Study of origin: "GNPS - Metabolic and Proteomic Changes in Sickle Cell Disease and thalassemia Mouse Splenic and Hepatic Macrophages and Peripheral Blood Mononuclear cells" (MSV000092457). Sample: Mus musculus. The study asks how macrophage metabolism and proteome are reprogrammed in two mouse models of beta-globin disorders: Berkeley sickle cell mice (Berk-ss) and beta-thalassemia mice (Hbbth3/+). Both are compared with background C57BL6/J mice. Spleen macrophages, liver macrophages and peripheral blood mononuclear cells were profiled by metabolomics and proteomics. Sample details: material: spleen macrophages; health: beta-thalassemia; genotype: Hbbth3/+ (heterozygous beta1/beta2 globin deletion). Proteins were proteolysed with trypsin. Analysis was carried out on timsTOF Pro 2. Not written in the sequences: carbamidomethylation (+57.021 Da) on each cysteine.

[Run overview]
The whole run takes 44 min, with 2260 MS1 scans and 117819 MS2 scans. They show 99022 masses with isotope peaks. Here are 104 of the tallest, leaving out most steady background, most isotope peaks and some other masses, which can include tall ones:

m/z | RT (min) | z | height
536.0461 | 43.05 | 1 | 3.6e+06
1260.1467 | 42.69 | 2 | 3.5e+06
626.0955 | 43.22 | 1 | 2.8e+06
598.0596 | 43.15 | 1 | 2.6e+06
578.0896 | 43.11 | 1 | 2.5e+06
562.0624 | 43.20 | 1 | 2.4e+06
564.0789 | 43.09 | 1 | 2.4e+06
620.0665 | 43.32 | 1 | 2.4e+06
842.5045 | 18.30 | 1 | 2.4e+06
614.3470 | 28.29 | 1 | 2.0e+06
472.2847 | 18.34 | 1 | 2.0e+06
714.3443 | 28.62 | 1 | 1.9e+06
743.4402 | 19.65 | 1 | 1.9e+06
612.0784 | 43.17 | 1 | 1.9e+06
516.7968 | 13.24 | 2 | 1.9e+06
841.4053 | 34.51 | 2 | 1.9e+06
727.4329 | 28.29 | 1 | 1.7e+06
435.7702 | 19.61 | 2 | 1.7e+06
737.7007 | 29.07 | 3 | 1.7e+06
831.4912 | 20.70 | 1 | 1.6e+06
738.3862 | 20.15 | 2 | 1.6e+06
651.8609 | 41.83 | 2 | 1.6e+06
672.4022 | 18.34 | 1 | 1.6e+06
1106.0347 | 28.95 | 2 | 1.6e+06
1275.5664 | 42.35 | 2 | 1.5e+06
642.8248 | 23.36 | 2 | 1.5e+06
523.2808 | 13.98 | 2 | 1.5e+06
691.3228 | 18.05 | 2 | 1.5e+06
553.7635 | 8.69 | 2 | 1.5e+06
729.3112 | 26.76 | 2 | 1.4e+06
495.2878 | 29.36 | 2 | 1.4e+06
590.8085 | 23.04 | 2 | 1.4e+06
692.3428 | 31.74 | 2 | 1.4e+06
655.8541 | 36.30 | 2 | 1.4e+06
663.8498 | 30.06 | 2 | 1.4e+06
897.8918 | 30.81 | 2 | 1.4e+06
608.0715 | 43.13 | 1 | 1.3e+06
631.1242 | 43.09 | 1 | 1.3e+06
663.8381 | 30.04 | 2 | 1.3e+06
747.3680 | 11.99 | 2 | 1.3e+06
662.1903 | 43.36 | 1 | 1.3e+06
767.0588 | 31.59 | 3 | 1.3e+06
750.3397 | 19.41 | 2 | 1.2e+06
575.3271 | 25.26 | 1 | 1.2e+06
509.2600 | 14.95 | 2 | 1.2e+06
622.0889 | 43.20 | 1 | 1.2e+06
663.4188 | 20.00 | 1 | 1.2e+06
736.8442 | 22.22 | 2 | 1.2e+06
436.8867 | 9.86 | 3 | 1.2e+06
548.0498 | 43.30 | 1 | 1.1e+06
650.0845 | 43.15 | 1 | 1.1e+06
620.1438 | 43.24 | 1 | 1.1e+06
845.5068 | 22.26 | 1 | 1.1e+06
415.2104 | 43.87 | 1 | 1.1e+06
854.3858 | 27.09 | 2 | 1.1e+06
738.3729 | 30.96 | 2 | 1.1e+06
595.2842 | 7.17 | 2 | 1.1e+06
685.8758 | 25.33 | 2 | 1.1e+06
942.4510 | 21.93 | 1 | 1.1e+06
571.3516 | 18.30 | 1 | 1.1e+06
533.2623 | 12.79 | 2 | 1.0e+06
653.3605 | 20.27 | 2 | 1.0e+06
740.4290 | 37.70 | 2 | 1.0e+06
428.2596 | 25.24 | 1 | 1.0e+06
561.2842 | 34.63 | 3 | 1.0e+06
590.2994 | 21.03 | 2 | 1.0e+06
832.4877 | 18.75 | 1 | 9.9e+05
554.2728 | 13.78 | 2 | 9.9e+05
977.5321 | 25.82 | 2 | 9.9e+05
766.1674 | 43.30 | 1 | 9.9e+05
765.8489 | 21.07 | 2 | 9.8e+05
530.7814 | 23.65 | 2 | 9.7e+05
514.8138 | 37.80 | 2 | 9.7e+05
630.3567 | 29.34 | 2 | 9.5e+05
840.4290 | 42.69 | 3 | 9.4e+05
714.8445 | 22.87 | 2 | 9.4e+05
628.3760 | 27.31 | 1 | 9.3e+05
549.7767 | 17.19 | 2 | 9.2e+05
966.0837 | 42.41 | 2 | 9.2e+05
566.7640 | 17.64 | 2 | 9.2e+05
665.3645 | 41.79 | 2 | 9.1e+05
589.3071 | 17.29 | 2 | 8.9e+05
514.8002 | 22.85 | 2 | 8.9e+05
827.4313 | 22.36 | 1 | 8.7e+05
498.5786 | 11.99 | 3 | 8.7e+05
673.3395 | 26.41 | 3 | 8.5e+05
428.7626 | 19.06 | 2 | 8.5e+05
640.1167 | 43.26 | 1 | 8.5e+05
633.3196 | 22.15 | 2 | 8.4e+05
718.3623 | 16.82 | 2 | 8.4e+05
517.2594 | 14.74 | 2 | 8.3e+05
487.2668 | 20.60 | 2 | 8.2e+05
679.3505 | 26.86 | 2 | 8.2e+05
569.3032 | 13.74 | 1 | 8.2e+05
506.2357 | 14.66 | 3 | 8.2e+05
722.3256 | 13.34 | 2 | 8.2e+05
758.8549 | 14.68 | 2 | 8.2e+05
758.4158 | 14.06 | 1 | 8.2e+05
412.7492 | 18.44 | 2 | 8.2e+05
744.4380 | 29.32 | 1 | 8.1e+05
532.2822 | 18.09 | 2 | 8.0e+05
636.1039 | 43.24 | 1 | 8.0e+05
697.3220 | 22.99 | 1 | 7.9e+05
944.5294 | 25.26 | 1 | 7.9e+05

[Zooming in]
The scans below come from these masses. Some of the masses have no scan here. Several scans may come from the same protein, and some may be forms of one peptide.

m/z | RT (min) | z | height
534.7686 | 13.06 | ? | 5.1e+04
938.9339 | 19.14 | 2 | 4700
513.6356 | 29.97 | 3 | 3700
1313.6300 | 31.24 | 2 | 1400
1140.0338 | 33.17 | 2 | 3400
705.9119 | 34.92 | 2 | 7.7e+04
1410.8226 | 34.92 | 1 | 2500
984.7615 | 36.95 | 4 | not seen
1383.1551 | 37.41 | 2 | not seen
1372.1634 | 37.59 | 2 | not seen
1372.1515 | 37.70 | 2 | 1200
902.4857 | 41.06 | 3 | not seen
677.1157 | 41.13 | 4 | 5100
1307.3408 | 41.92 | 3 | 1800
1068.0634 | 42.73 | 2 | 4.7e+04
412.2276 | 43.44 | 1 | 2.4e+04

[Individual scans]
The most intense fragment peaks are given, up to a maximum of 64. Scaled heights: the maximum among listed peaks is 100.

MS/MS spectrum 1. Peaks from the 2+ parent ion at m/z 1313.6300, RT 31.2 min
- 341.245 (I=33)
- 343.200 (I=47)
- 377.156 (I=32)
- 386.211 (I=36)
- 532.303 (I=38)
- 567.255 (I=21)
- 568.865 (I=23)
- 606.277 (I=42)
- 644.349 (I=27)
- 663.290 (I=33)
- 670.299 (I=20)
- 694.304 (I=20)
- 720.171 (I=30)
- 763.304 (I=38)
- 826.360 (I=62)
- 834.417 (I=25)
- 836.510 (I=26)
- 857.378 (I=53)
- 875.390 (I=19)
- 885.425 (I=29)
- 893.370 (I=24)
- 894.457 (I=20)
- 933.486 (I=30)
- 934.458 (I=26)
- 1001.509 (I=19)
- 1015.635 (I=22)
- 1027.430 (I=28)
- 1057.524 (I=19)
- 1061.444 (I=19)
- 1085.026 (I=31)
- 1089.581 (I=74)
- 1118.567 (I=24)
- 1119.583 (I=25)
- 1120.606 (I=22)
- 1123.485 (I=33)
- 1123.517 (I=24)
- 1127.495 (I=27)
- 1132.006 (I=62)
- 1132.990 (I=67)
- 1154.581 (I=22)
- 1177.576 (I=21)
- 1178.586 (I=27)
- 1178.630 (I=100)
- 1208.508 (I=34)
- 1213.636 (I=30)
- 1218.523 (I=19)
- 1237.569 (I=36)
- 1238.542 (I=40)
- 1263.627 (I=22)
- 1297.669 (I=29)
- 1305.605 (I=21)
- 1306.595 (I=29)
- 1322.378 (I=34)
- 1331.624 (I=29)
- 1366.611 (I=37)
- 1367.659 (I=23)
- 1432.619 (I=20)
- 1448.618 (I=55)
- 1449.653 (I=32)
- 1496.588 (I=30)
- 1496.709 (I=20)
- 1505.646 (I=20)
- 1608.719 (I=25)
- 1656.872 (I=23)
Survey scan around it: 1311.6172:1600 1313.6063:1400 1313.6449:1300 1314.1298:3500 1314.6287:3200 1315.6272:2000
Peak labels: y6+ at 606.277 | y7+ +G at 663.290 | y8+ +Y at 826.360 | y11+ +PTV at 1123.517 | y12+ +D at 1238.542 | y13+ +Q at 1366.611 | b5+ at 532.303 | b10-H2O+ at 1001.509
Assignment: AVYVVDDASVLGAQDPTVYGDSAGEK
Probability correct: 90%
Source protein: Protein KTI12 homolog (Kti12, Q9D1R2)

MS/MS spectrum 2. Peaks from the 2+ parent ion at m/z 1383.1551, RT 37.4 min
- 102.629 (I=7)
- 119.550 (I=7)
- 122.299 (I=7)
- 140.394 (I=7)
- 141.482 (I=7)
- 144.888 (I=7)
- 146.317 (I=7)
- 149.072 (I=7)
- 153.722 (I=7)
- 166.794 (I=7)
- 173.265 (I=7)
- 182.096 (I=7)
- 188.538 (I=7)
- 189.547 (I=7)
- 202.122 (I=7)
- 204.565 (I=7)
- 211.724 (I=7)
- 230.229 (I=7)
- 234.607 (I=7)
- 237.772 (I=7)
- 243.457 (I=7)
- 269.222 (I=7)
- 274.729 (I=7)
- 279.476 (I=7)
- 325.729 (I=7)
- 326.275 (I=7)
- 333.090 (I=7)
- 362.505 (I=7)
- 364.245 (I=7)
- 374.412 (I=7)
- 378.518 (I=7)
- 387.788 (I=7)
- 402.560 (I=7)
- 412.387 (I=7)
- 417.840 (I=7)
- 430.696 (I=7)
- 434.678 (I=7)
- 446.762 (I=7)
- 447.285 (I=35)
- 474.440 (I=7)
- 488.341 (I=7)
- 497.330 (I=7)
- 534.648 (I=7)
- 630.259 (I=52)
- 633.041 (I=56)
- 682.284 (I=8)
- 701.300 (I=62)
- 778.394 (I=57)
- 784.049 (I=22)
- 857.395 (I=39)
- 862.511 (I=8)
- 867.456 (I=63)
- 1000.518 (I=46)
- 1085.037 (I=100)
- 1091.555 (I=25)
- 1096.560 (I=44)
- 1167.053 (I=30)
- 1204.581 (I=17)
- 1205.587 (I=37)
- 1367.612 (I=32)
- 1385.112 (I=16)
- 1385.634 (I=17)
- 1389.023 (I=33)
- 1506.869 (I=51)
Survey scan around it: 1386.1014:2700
Peak labels: -
Assignment: no reliable match

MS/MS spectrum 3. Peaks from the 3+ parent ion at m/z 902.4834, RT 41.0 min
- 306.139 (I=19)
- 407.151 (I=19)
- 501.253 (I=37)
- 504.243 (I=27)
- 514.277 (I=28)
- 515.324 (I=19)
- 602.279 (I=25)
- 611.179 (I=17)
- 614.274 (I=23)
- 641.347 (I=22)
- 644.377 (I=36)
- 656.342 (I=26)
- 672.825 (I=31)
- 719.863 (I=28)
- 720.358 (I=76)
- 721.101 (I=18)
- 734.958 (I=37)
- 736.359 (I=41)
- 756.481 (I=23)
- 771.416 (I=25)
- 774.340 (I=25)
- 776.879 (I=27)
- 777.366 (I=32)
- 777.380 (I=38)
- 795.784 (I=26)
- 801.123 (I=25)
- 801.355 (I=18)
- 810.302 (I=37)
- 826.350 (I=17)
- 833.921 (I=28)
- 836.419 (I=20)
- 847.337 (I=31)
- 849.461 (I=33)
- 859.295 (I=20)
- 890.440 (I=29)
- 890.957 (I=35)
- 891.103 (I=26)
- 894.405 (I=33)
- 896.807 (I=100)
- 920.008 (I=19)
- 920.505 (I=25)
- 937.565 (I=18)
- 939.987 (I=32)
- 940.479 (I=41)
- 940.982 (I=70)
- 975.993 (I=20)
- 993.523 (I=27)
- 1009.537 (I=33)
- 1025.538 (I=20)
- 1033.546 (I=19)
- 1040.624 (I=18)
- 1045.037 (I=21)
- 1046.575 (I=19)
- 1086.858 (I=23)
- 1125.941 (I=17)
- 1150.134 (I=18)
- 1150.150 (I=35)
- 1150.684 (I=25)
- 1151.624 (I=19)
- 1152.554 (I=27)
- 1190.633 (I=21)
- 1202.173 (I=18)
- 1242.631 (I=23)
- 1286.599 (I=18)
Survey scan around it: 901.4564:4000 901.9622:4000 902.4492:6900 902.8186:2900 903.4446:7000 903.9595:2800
Peak labels: y4+ at 515.324 | y6+ +QL at 756.481 | y9+ +NVA at 1040.624 | y16++ at 920.008 | y20++ at 1150.134 | b5+ at 504.243 | b10+ at 1009.537 | b13++ +HYE at 719.863 | b14++ +N at 776.879 | b16++ +LN at 890.440 | b17++ +V at 939.987 | y13-H2O++ at 771.416 | b8-H2O+ at 849.461 | b9-H2O+ at 920.505 | parent-NH3+++ at 896.807 | b14++ iso1 at 777.380
Assignment: TGFTPLHIAAHYENLNVAQLLLNR
Probability correct: 90%
Source protein: Ankyrin-1 (Ank1, Q02357)

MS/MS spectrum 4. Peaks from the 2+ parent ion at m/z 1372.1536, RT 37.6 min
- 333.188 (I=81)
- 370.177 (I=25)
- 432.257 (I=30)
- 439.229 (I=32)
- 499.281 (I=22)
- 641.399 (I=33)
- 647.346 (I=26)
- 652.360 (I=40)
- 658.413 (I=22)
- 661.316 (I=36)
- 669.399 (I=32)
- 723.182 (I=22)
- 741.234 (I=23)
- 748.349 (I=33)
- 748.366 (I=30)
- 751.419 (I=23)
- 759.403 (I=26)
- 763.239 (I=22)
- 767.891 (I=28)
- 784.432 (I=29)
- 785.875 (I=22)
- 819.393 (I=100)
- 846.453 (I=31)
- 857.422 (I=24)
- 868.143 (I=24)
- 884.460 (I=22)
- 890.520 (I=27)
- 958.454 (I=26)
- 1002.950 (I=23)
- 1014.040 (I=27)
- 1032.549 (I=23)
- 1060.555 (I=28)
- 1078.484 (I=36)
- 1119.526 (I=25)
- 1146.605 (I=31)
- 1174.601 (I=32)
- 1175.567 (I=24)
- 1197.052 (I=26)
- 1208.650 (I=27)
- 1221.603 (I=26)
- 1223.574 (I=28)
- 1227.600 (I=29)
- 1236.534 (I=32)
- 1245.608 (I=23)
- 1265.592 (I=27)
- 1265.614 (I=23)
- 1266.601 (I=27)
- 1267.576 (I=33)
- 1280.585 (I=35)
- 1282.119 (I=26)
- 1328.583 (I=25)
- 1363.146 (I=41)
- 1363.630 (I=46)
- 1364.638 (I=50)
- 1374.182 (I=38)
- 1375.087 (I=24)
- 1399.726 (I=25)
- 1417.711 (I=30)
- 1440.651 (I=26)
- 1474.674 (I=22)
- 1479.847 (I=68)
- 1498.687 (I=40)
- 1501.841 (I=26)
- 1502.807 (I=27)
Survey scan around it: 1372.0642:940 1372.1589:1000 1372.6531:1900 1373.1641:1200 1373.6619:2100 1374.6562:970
Peak labels: y3+ +GTR at 333.188 | y4+ +V at 432.257 | y6+ +ND at 661.316 | y7+ +S at 748.366 | y8+ +A at 819.393 | y10+ +CV at 1078.484 | y12+ +YS at 1328.583 | y14+ +GI at 1498.687 | b5+ at 499.281 | b7+ +AV at 669.399 | b8+ +D at 784.432 | b12+ at 1245.608 | b7-NH3+ at 652.360 | b12-H2O+ at 1227.600 | a7+ at 641.399 | parent-H2O++ at 1363.146 | parent-NH3++ at 1363.630
Assignment: ALSLNAVDFQDAGIYSCVASNDVGTR
Probability correct: 90%
Source protein: Macrophage colony-stimulating factor 1 receptor (Csf1r, P09581)

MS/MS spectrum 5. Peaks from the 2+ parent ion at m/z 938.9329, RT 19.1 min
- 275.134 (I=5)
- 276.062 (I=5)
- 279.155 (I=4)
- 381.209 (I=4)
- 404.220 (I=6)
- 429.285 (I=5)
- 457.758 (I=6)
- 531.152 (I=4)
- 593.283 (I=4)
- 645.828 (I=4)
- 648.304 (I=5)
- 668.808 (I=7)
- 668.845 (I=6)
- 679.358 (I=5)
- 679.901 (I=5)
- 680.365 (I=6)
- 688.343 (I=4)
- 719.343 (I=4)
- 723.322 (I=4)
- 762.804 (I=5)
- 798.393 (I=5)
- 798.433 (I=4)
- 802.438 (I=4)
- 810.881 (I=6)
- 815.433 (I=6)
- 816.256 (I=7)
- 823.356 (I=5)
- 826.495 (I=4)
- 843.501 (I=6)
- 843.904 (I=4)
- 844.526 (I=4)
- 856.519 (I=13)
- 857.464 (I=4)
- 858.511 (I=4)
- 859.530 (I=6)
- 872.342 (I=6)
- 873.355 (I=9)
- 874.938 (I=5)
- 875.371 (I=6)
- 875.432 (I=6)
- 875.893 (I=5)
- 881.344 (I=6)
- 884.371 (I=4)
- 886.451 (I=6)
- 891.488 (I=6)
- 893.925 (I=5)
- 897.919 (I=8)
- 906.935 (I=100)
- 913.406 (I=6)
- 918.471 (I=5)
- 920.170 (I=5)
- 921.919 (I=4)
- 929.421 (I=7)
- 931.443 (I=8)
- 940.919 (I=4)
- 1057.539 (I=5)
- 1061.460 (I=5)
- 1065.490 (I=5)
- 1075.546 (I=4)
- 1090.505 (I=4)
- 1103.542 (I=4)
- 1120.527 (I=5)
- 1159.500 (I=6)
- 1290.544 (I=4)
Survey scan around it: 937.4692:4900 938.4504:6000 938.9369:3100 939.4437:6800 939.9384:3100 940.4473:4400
Peak labels: y7+ at 872.342 | b10+ at 1120.527 | parent-CH4SO++ at 906.935
Assignment: KLLM[Oxidation]M[Oxidation]AGIDDCYTSAR
Probability correct: 60%
Source protein: Small ribosomal subunit protein uS5 (Rps2, P25444), if the peptide is right

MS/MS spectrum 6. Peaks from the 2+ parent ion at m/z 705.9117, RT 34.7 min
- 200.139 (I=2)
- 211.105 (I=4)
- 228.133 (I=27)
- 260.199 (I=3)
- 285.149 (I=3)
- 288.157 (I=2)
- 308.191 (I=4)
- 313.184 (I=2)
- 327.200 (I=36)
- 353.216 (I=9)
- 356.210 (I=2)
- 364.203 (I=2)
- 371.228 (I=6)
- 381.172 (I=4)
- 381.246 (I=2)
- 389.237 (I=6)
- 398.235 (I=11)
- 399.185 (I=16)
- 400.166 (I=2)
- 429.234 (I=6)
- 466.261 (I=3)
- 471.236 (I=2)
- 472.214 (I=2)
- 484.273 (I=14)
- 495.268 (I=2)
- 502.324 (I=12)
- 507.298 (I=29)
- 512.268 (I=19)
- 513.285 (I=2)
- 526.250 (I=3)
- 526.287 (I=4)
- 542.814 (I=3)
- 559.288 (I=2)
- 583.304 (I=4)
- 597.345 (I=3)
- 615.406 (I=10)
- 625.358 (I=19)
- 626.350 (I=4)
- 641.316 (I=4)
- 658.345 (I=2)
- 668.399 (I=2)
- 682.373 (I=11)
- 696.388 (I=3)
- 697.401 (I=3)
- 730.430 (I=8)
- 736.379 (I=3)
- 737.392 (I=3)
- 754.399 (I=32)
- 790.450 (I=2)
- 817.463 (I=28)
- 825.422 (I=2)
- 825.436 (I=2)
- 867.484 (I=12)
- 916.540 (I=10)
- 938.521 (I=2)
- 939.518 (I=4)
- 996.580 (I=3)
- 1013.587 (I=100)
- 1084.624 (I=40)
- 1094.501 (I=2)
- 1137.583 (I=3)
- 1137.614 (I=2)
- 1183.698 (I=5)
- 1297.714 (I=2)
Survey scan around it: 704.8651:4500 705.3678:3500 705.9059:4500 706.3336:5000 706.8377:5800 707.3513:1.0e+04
Peak labels: y2+ +IK at 260.199 | y3+ +E at 389.237 | y4+ +I at 502.324 | y5+ +I at 615.406 | y6+ +D at 730.430 | y7+ +S at 817.463 | y8+ +V at 916.540 | y9+ +P at 1013.587 | y9++ at 507.298 | y10+ +A at 1084.624 | y10++ at 542.814 | y11+ +V at 1183.698 | y12+ +N at 1297.714 | b2+ +LN at 228.133 | b3+ +V at 327.200 | b4+ +A at 398.235 | y3-H2O+ at 371.228 | y9-NH3+ at 996.580 | b2-NH3+ at 211.105 | a2+ at 200.139 | parent-NH3++ at 697.401 | internal PVSD at 399.185 | internal SDII at 429.234 | internal PVSDI at 512.268 | internal PVSDII at 625.358
Assignment: LNVAPVSDIIEIK
Probability correct: 99%
Source protein: Electron transfer flavoprotein subunit alpha, mitochondrial (Etfa, Q99LC5)

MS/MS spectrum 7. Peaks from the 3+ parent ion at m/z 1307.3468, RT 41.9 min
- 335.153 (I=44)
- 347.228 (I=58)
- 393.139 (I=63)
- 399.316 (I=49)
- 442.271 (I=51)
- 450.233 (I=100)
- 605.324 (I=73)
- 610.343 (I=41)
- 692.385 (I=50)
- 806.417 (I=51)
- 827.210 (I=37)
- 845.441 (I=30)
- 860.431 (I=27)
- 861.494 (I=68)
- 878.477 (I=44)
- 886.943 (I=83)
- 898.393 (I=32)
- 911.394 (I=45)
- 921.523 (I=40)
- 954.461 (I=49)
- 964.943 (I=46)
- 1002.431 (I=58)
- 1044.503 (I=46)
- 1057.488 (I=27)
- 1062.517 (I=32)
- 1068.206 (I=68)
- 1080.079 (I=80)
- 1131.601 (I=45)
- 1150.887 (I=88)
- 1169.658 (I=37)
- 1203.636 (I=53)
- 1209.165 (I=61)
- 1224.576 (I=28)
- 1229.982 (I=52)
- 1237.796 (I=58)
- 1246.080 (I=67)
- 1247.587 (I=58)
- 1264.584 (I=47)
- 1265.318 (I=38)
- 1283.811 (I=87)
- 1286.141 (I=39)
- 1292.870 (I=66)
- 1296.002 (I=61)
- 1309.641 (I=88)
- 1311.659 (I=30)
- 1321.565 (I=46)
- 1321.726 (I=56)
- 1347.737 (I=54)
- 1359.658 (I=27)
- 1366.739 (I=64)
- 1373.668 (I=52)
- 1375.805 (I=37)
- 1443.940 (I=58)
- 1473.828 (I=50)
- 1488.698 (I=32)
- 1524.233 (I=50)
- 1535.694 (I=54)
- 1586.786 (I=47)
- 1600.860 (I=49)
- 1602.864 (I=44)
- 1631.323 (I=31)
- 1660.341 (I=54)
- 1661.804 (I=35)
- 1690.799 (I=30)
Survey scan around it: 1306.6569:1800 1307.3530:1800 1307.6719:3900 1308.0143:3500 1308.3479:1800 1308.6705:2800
Peak labels: y3+ +LSK at 347.228 | y25++ at 1321.726 | b4+ at 442.271 | b5+ +Y at 605.324 | b8+ +GGS at 806.417 | b11+ +ANA at 1062.517 | b17+ at 1661.804 | b26++ at 1311.659 | b9-NH3+ at 860.431 | b11-H2O+ at 1044.503 | b14-H2O+ at 1359.658 | b15-NH3+ at 1488.698
Assignment: SLLQYGGSANAESVQGVTPLHLAAQEGHTEMVALLLSK
Probability correct: 60%
Source protein: Ankyrin-1 (Ank1, Q02357), if the peptide is right

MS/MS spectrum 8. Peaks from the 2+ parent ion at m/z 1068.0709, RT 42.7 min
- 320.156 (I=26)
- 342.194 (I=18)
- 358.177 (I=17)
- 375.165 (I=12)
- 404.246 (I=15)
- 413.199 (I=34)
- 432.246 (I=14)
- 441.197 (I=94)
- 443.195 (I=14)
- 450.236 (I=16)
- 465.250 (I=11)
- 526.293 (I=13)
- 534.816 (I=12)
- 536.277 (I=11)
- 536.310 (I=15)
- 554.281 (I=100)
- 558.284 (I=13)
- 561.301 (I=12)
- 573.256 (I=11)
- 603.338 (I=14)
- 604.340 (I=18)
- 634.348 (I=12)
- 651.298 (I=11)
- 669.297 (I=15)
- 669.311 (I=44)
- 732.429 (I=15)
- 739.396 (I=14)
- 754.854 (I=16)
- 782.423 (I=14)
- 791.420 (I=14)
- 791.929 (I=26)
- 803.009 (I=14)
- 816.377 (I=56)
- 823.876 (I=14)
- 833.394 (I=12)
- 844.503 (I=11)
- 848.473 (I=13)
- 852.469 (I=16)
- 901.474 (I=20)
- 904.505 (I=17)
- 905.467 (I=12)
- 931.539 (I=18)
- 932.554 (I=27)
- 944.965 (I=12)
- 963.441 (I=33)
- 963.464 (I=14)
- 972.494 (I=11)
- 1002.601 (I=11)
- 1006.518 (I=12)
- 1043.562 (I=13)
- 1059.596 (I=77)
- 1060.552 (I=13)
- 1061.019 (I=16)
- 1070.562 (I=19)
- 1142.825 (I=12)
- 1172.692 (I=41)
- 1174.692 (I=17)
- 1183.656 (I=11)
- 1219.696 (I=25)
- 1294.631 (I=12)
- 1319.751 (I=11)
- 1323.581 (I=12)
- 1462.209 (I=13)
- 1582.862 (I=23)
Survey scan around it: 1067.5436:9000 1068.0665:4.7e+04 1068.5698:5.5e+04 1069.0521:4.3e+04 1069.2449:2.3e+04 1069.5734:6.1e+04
Peak labels: y5+ at 603.338 | y7+ +LK at 844.503 | y8+ +S at 931.539 | y9+ +A at 1002.601 | y10+ +G at 1059.596 | y11+ +L at 1172.692 | y12+ +F at 1319.751 | y14++ +DF at 791.420 | y16++ +II at 904.505 | b4+ at 441.197 | b5+ +I at 554.281 | b6+ +D at 669.311 | b7+ +F at 816.377 | b8+ +F at 963.441 | y14-H2O++ at 782.423 | b5-H2O+ at 536.277 | b6-H2O+ at 651.298 | a4+ at 413.199 | internal FFLG at 465.250
Assignment: [Glu->pyro-Glu]-ESEIIDFFLGASLKDEVLK
Probability correct: 75%
Source protein: Small ribosomal subunit protein uS5 (Rps2, P25444), if the peptide is right

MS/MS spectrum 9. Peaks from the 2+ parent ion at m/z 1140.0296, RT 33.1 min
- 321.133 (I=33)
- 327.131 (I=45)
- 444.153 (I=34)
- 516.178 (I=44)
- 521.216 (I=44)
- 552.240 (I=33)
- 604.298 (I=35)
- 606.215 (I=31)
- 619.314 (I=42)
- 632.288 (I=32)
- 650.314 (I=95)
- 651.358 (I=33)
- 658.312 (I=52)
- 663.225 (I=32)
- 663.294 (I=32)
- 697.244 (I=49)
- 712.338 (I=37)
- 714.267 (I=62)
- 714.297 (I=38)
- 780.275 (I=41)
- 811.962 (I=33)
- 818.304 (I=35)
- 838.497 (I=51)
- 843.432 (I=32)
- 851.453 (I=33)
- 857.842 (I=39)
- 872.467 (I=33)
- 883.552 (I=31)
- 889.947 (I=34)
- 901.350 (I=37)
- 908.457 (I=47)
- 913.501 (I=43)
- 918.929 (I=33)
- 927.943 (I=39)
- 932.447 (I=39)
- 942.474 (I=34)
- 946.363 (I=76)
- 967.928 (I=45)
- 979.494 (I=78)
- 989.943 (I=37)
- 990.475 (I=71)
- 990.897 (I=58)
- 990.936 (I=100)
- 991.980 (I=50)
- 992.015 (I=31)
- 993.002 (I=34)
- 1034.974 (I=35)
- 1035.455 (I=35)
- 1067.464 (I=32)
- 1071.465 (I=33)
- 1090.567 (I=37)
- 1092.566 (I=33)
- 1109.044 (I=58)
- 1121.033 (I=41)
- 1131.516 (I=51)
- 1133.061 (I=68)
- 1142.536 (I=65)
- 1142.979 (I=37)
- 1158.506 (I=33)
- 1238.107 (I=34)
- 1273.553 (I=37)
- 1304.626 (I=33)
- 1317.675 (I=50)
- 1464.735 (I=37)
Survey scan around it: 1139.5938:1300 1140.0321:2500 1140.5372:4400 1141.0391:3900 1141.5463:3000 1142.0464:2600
Peak labels: y5+ at 650.314 | y11+ at 1317.675 | y12+ +F at 1464.735 | y15++ +SYT at 908.457 | b6+ at 714.267 | b6-NH3+ at 697.244 | parent-NH3++ at 1131.516
Assignment: YEGNSYTFIDPTQLPYNEK
Probability correct: 90%
Source protein: Macrophage colony-stimulating factor 1 receptor (Csf1r, P09581)

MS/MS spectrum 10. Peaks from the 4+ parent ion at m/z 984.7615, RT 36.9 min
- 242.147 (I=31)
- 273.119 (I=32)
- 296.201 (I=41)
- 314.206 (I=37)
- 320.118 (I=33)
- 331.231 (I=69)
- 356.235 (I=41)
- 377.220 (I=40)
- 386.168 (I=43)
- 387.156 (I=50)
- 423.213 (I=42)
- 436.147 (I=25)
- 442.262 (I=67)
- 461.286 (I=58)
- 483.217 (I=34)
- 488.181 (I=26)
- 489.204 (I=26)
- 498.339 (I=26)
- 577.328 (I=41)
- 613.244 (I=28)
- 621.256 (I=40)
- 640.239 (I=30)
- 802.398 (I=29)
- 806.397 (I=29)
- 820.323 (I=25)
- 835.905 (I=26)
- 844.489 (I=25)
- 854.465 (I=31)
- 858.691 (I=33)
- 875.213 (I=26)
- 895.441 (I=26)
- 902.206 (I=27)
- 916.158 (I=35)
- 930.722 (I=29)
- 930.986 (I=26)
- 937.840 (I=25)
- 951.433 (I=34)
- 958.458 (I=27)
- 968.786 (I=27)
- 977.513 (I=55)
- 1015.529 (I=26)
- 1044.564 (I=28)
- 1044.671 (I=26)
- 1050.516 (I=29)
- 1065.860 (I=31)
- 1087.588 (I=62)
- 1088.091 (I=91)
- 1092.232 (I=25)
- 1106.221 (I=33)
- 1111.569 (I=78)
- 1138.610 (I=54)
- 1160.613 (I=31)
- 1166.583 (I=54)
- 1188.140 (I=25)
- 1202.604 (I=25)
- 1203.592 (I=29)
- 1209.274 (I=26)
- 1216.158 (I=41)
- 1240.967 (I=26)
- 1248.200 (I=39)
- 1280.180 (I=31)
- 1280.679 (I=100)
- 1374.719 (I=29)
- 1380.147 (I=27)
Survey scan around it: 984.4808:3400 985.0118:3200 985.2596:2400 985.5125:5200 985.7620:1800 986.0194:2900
Peak labels: y20++ at 1087.588 | y23++ +GVT at 1216.158 | y24++ +Q at 1280.180 | y32+++ at 1092.232 | b3+ +SLL at 314.206 | b4+ +Q at 442.262 | b8+ at 806.397 | b3-H2O+ at 296.201 | y20++ iso1 at 1088.091
Assignment: SLLQYGGSANAESVQGVTPLHLAAQEGHTEM[Oxidation]VALLLSK
Probability correct: 60%
Source protein: Ankyrin-1 (Ank1, Q02357), if the peptide is right

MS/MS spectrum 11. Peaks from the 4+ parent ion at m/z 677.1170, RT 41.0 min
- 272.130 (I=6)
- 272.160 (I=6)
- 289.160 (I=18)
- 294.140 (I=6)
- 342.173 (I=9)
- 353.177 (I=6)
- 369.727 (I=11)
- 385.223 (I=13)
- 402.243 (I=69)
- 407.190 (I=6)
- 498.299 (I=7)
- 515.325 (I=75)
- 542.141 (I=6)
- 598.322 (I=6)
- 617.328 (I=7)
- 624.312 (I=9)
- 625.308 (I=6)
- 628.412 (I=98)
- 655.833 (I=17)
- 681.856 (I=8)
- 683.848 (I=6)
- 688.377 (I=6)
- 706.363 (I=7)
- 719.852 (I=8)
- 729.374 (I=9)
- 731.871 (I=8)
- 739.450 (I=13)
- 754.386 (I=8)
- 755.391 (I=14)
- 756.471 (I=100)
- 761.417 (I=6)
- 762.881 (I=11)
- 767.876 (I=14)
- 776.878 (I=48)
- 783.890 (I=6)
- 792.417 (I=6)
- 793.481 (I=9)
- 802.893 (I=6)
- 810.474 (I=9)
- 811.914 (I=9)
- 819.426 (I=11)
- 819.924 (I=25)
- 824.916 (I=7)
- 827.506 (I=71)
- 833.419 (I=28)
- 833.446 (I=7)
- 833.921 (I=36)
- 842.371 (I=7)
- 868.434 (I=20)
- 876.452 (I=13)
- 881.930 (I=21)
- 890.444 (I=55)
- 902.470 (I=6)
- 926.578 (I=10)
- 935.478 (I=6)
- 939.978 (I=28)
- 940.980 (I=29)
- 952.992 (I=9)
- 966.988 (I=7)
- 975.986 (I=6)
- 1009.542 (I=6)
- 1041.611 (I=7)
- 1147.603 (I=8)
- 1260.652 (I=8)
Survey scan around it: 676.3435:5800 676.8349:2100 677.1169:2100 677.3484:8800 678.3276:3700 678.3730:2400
Same neutral mass as scan 3, in a different charge state and at about the same time. The peaks in common include scan 3's b10+, b13++, b14++, b16++, b17++, y4+ and y6+.
Peak labels: y2+ +NR at 289.160 | y3+ +L at 402.243 | y4+ +L at 515.325 | y5+ +L at 628.412 | y6+ +Q at 756.471 | y7+ +A at 827.506 | y8+ +V at 926.578 | b4+ at 407.190 | b6+ +PL at 617.328 | b7+ +H at 754.386 | b10+ +IAA at 1009.542 | b13++ +HYE at 719.852 | b14++ +N at 776.878 | b15++ +L at 833.419 | b16++ +N at 890.444 | b17++ +V at 939.978 | y2-NH3+ at 272.130 | y3-NH3+ at 385.223 | y4-NH3+ at 498.299 | y6-NH3+ at 739.450 | y7-NH3+ at 810.474 | b14-H2O++ at 767.876 | b15-NH3++ at 824.916 | b16-NH3++ at 881.930 | b18-NH3++ at 966.988 | b15++ iso1 at 833.921
Assignment: TGFTPLHIAAHYENLNVAQLLLNR
Probability correct: 99%
Source protein: Ankyrin-1 (Ank1, Q02357)

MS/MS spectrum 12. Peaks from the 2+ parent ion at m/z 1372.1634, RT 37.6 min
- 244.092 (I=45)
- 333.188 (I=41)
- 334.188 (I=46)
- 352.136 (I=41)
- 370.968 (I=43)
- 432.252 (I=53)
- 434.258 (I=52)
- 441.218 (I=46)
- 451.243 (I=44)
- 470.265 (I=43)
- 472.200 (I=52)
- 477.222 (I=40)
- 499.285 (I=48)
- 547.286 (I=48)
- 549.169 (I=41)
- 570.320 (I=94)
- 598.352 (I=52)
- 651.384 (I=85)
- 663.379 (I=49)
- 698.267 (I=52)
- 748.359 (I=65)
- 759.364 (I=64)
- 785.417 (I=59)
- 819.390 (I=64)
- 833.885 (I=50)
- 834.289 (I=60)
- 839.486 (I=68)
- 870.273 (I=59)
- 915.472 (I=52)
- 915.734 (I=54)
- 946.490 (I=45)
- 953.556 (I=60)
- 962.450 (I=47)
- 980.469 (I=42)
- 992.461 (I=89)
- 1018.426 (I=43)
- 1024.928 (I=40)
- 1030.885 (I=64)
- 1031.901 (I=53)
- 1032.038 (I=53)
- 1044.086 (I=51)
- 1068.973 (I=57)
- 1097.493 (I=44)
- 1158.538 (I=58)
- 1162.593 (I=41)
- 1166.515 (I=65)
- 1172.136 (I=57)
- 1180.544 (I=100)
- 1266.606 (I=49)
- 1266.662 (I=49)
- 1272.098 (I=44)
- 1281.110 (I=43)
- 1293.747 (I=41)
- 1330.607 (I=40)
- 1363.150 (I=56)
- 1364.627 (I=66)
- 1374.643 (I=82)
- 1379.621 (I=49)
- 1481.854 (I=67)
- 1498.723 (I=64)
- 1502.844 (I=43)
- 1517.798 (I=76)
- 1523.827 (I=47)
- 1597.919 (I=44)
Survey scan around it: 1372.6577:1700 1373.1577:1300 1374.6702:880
The same precursor as scan 4 and at about the same time. Shared peaks include that scan's b5+, y3+, y4+, y7+ and y8+.
Peak labels: y3+ +GTR at 333.188 | y4+ +V at 432.252 | y5+ +D at 547.286 | y7+ +SN at 748.359 | y8+ +A at 819.390 | y14+ at 1498.723 | b5+ at 499.285 | b6+ +A at 570.320 | y16-H2O++ at 833.885 | b7-H2O+ at 651.384 | parent-H2O++ at 1363.150
Assignment: ALSLNAVDFQDAGIYSCVASNDVGTR
Probability correct: 90%
Source protein: Macrophage colony-stimulating factor 1 receptor (Csf1r, P09581)

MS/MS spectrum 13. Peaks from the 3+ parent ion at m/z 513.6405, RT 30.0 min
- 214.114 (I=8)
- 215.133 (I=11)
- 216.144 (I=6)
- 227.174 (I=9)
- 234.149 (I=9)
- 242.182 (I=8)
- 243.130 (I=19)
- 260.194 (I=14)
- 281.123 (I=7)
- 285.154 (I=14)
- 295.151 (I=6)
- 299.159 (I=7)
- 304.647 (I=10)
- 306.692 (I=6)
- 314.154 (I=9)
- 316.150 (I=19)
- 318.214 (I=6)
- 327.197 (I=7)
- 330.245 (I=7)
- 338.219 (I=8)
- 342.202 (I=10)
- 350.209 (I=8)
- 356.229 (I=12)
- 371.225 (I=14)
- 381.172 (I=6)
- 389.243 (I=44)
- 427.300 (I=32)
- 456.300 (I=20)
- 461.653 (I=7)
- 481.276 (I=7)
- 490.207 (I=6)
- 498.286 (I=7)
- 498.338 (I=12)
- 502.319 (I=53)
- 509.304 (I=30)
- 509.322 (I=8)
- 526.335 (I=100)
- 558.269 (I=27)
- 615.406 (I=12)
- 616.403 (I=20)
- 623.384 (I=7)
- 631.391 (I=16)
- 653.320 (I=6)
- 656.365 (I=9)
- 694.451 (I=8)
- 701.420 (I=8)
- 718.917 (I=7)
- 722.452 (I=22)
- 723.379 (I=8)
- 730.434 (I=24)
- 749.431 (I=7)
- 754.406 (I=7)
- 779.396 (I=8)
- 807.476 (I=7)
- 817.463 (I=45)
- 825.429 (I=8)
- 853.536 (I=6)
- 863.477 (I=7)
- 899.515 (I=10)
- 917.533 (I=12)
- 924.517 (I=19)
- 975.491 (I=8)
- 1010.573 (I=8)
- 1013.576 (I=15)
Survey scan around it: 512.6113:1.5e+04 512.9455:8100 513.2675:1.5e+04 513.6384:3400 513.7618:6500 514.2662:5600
Compared with scan 6, this peptide measures about 128.09 Da heavier. Recurring here: scan 6's y2+, y3+, y4+, y5+, y6+, y7+ and y9+. Shifted by that mass: that scan's b2+ to 356.229 (b3+ here), b4+ to 526.335 (b5+ here).
Peak labels: y2+ +IK at 260.194 | y3+ +E at 389.243 | y4+ +I at 502.319 | y5+ +I at 615.406 | y6+ +D at 730.434 | y7+ +S at 817.463 | y9+ +PV at 1013.576 | b2+ +KL at 242.182 | b3+ +N at 356.229 | b5+ +VA at 526.335 | b6+ +P at 623.384 | b7+ +V at 722.452 | b9+ +SD at 924.517 | y3-H2O+ at 371.225 | y8-NH3+ at 899.515 | y9-H2O++ at 498.286 | b3-H2O+ at 338.219 | b5-NH3+ at 509.304 | a5+ at 498.338 | internal II at 227.174 | internal NVA at 285.154 | internal SDI at 316.150 | internal DII at 342.202
Assignment: KLNVAPVSDIIEIK
Probability correct: 99%
Source protein: Electron transfer flavoprotein subunit alpha, mitochondrial (Etfa, Q99LC5)

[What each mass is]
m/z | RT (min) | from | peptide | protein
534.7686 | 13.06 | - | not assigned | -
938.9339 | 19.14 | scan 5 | KLLM[Oxidation]M[Oxidation]AGIDDCYTSAR (uncertain) | Rps2, if the peptide is right
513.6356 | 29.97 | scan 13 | KLNVAPVSDIIEIK | Etfa
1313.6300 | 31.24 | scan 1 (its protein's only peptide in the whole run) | AVYVVDDASVLGAQDPTVYGDSAGEK | Kti12 (rests on one peptide)
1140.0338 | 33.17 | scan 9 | YEGNSYTFIDPTQLPYNEK | Csf1r
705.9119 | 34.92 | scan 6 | LNVAPVSDIIEIK | Etfa
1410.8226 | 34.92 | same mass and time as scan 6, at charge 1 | LNVAPVSDIIEIK | Etfa
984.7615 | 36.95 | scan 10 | SLLQYGGSANAESVQGVTPLHLAAQEGHTEM[Oxidation]VALLLSK (uncertain) | Ank1, if the peptide is right
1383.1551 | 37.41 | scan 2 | not assigned | -
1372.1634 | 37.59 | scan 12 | ALSLNAVDFQDAGIYSCVASNDVGTR | Csf1r
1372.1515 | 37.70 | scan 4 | ALSLNAVDFQDAGIYSCVASNDVGTR | Csf1r
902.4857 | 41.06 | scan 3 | TGFTPLHIAAHYENLNVAQLLLNR | Ank1
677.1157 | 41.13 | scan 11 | TGFTPLHIAAHYENLNVAQLLLNR | Ank1
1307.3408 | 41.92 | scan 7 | SLLQYGGSANAESVQGVTPLHLAAQEGHTEMVALLLSK (uncertain) | Ank1, if the peptide is right
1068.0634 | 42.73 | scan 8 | [Glu->pyro-Glu]-ESEIIDFFLGASLKDEVLK (uncertain) | Rps2, if the peptide is right
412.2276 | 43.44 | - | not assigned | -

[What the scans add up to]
- Scans 4, 9 and 12: 2 peptides of Macrophage colony-stimulating factor 1 receptor (Csf1r, P09581). These scans cover residues 262-287 and 554-572 of its 977 residues.
- Scans 6 and 13: 2 peptides of Electron transfer flavoprotein subunit alpha, mitochondrial (Etfa, Q99LC5). These scans cover residues 126-139 of its 333 residues.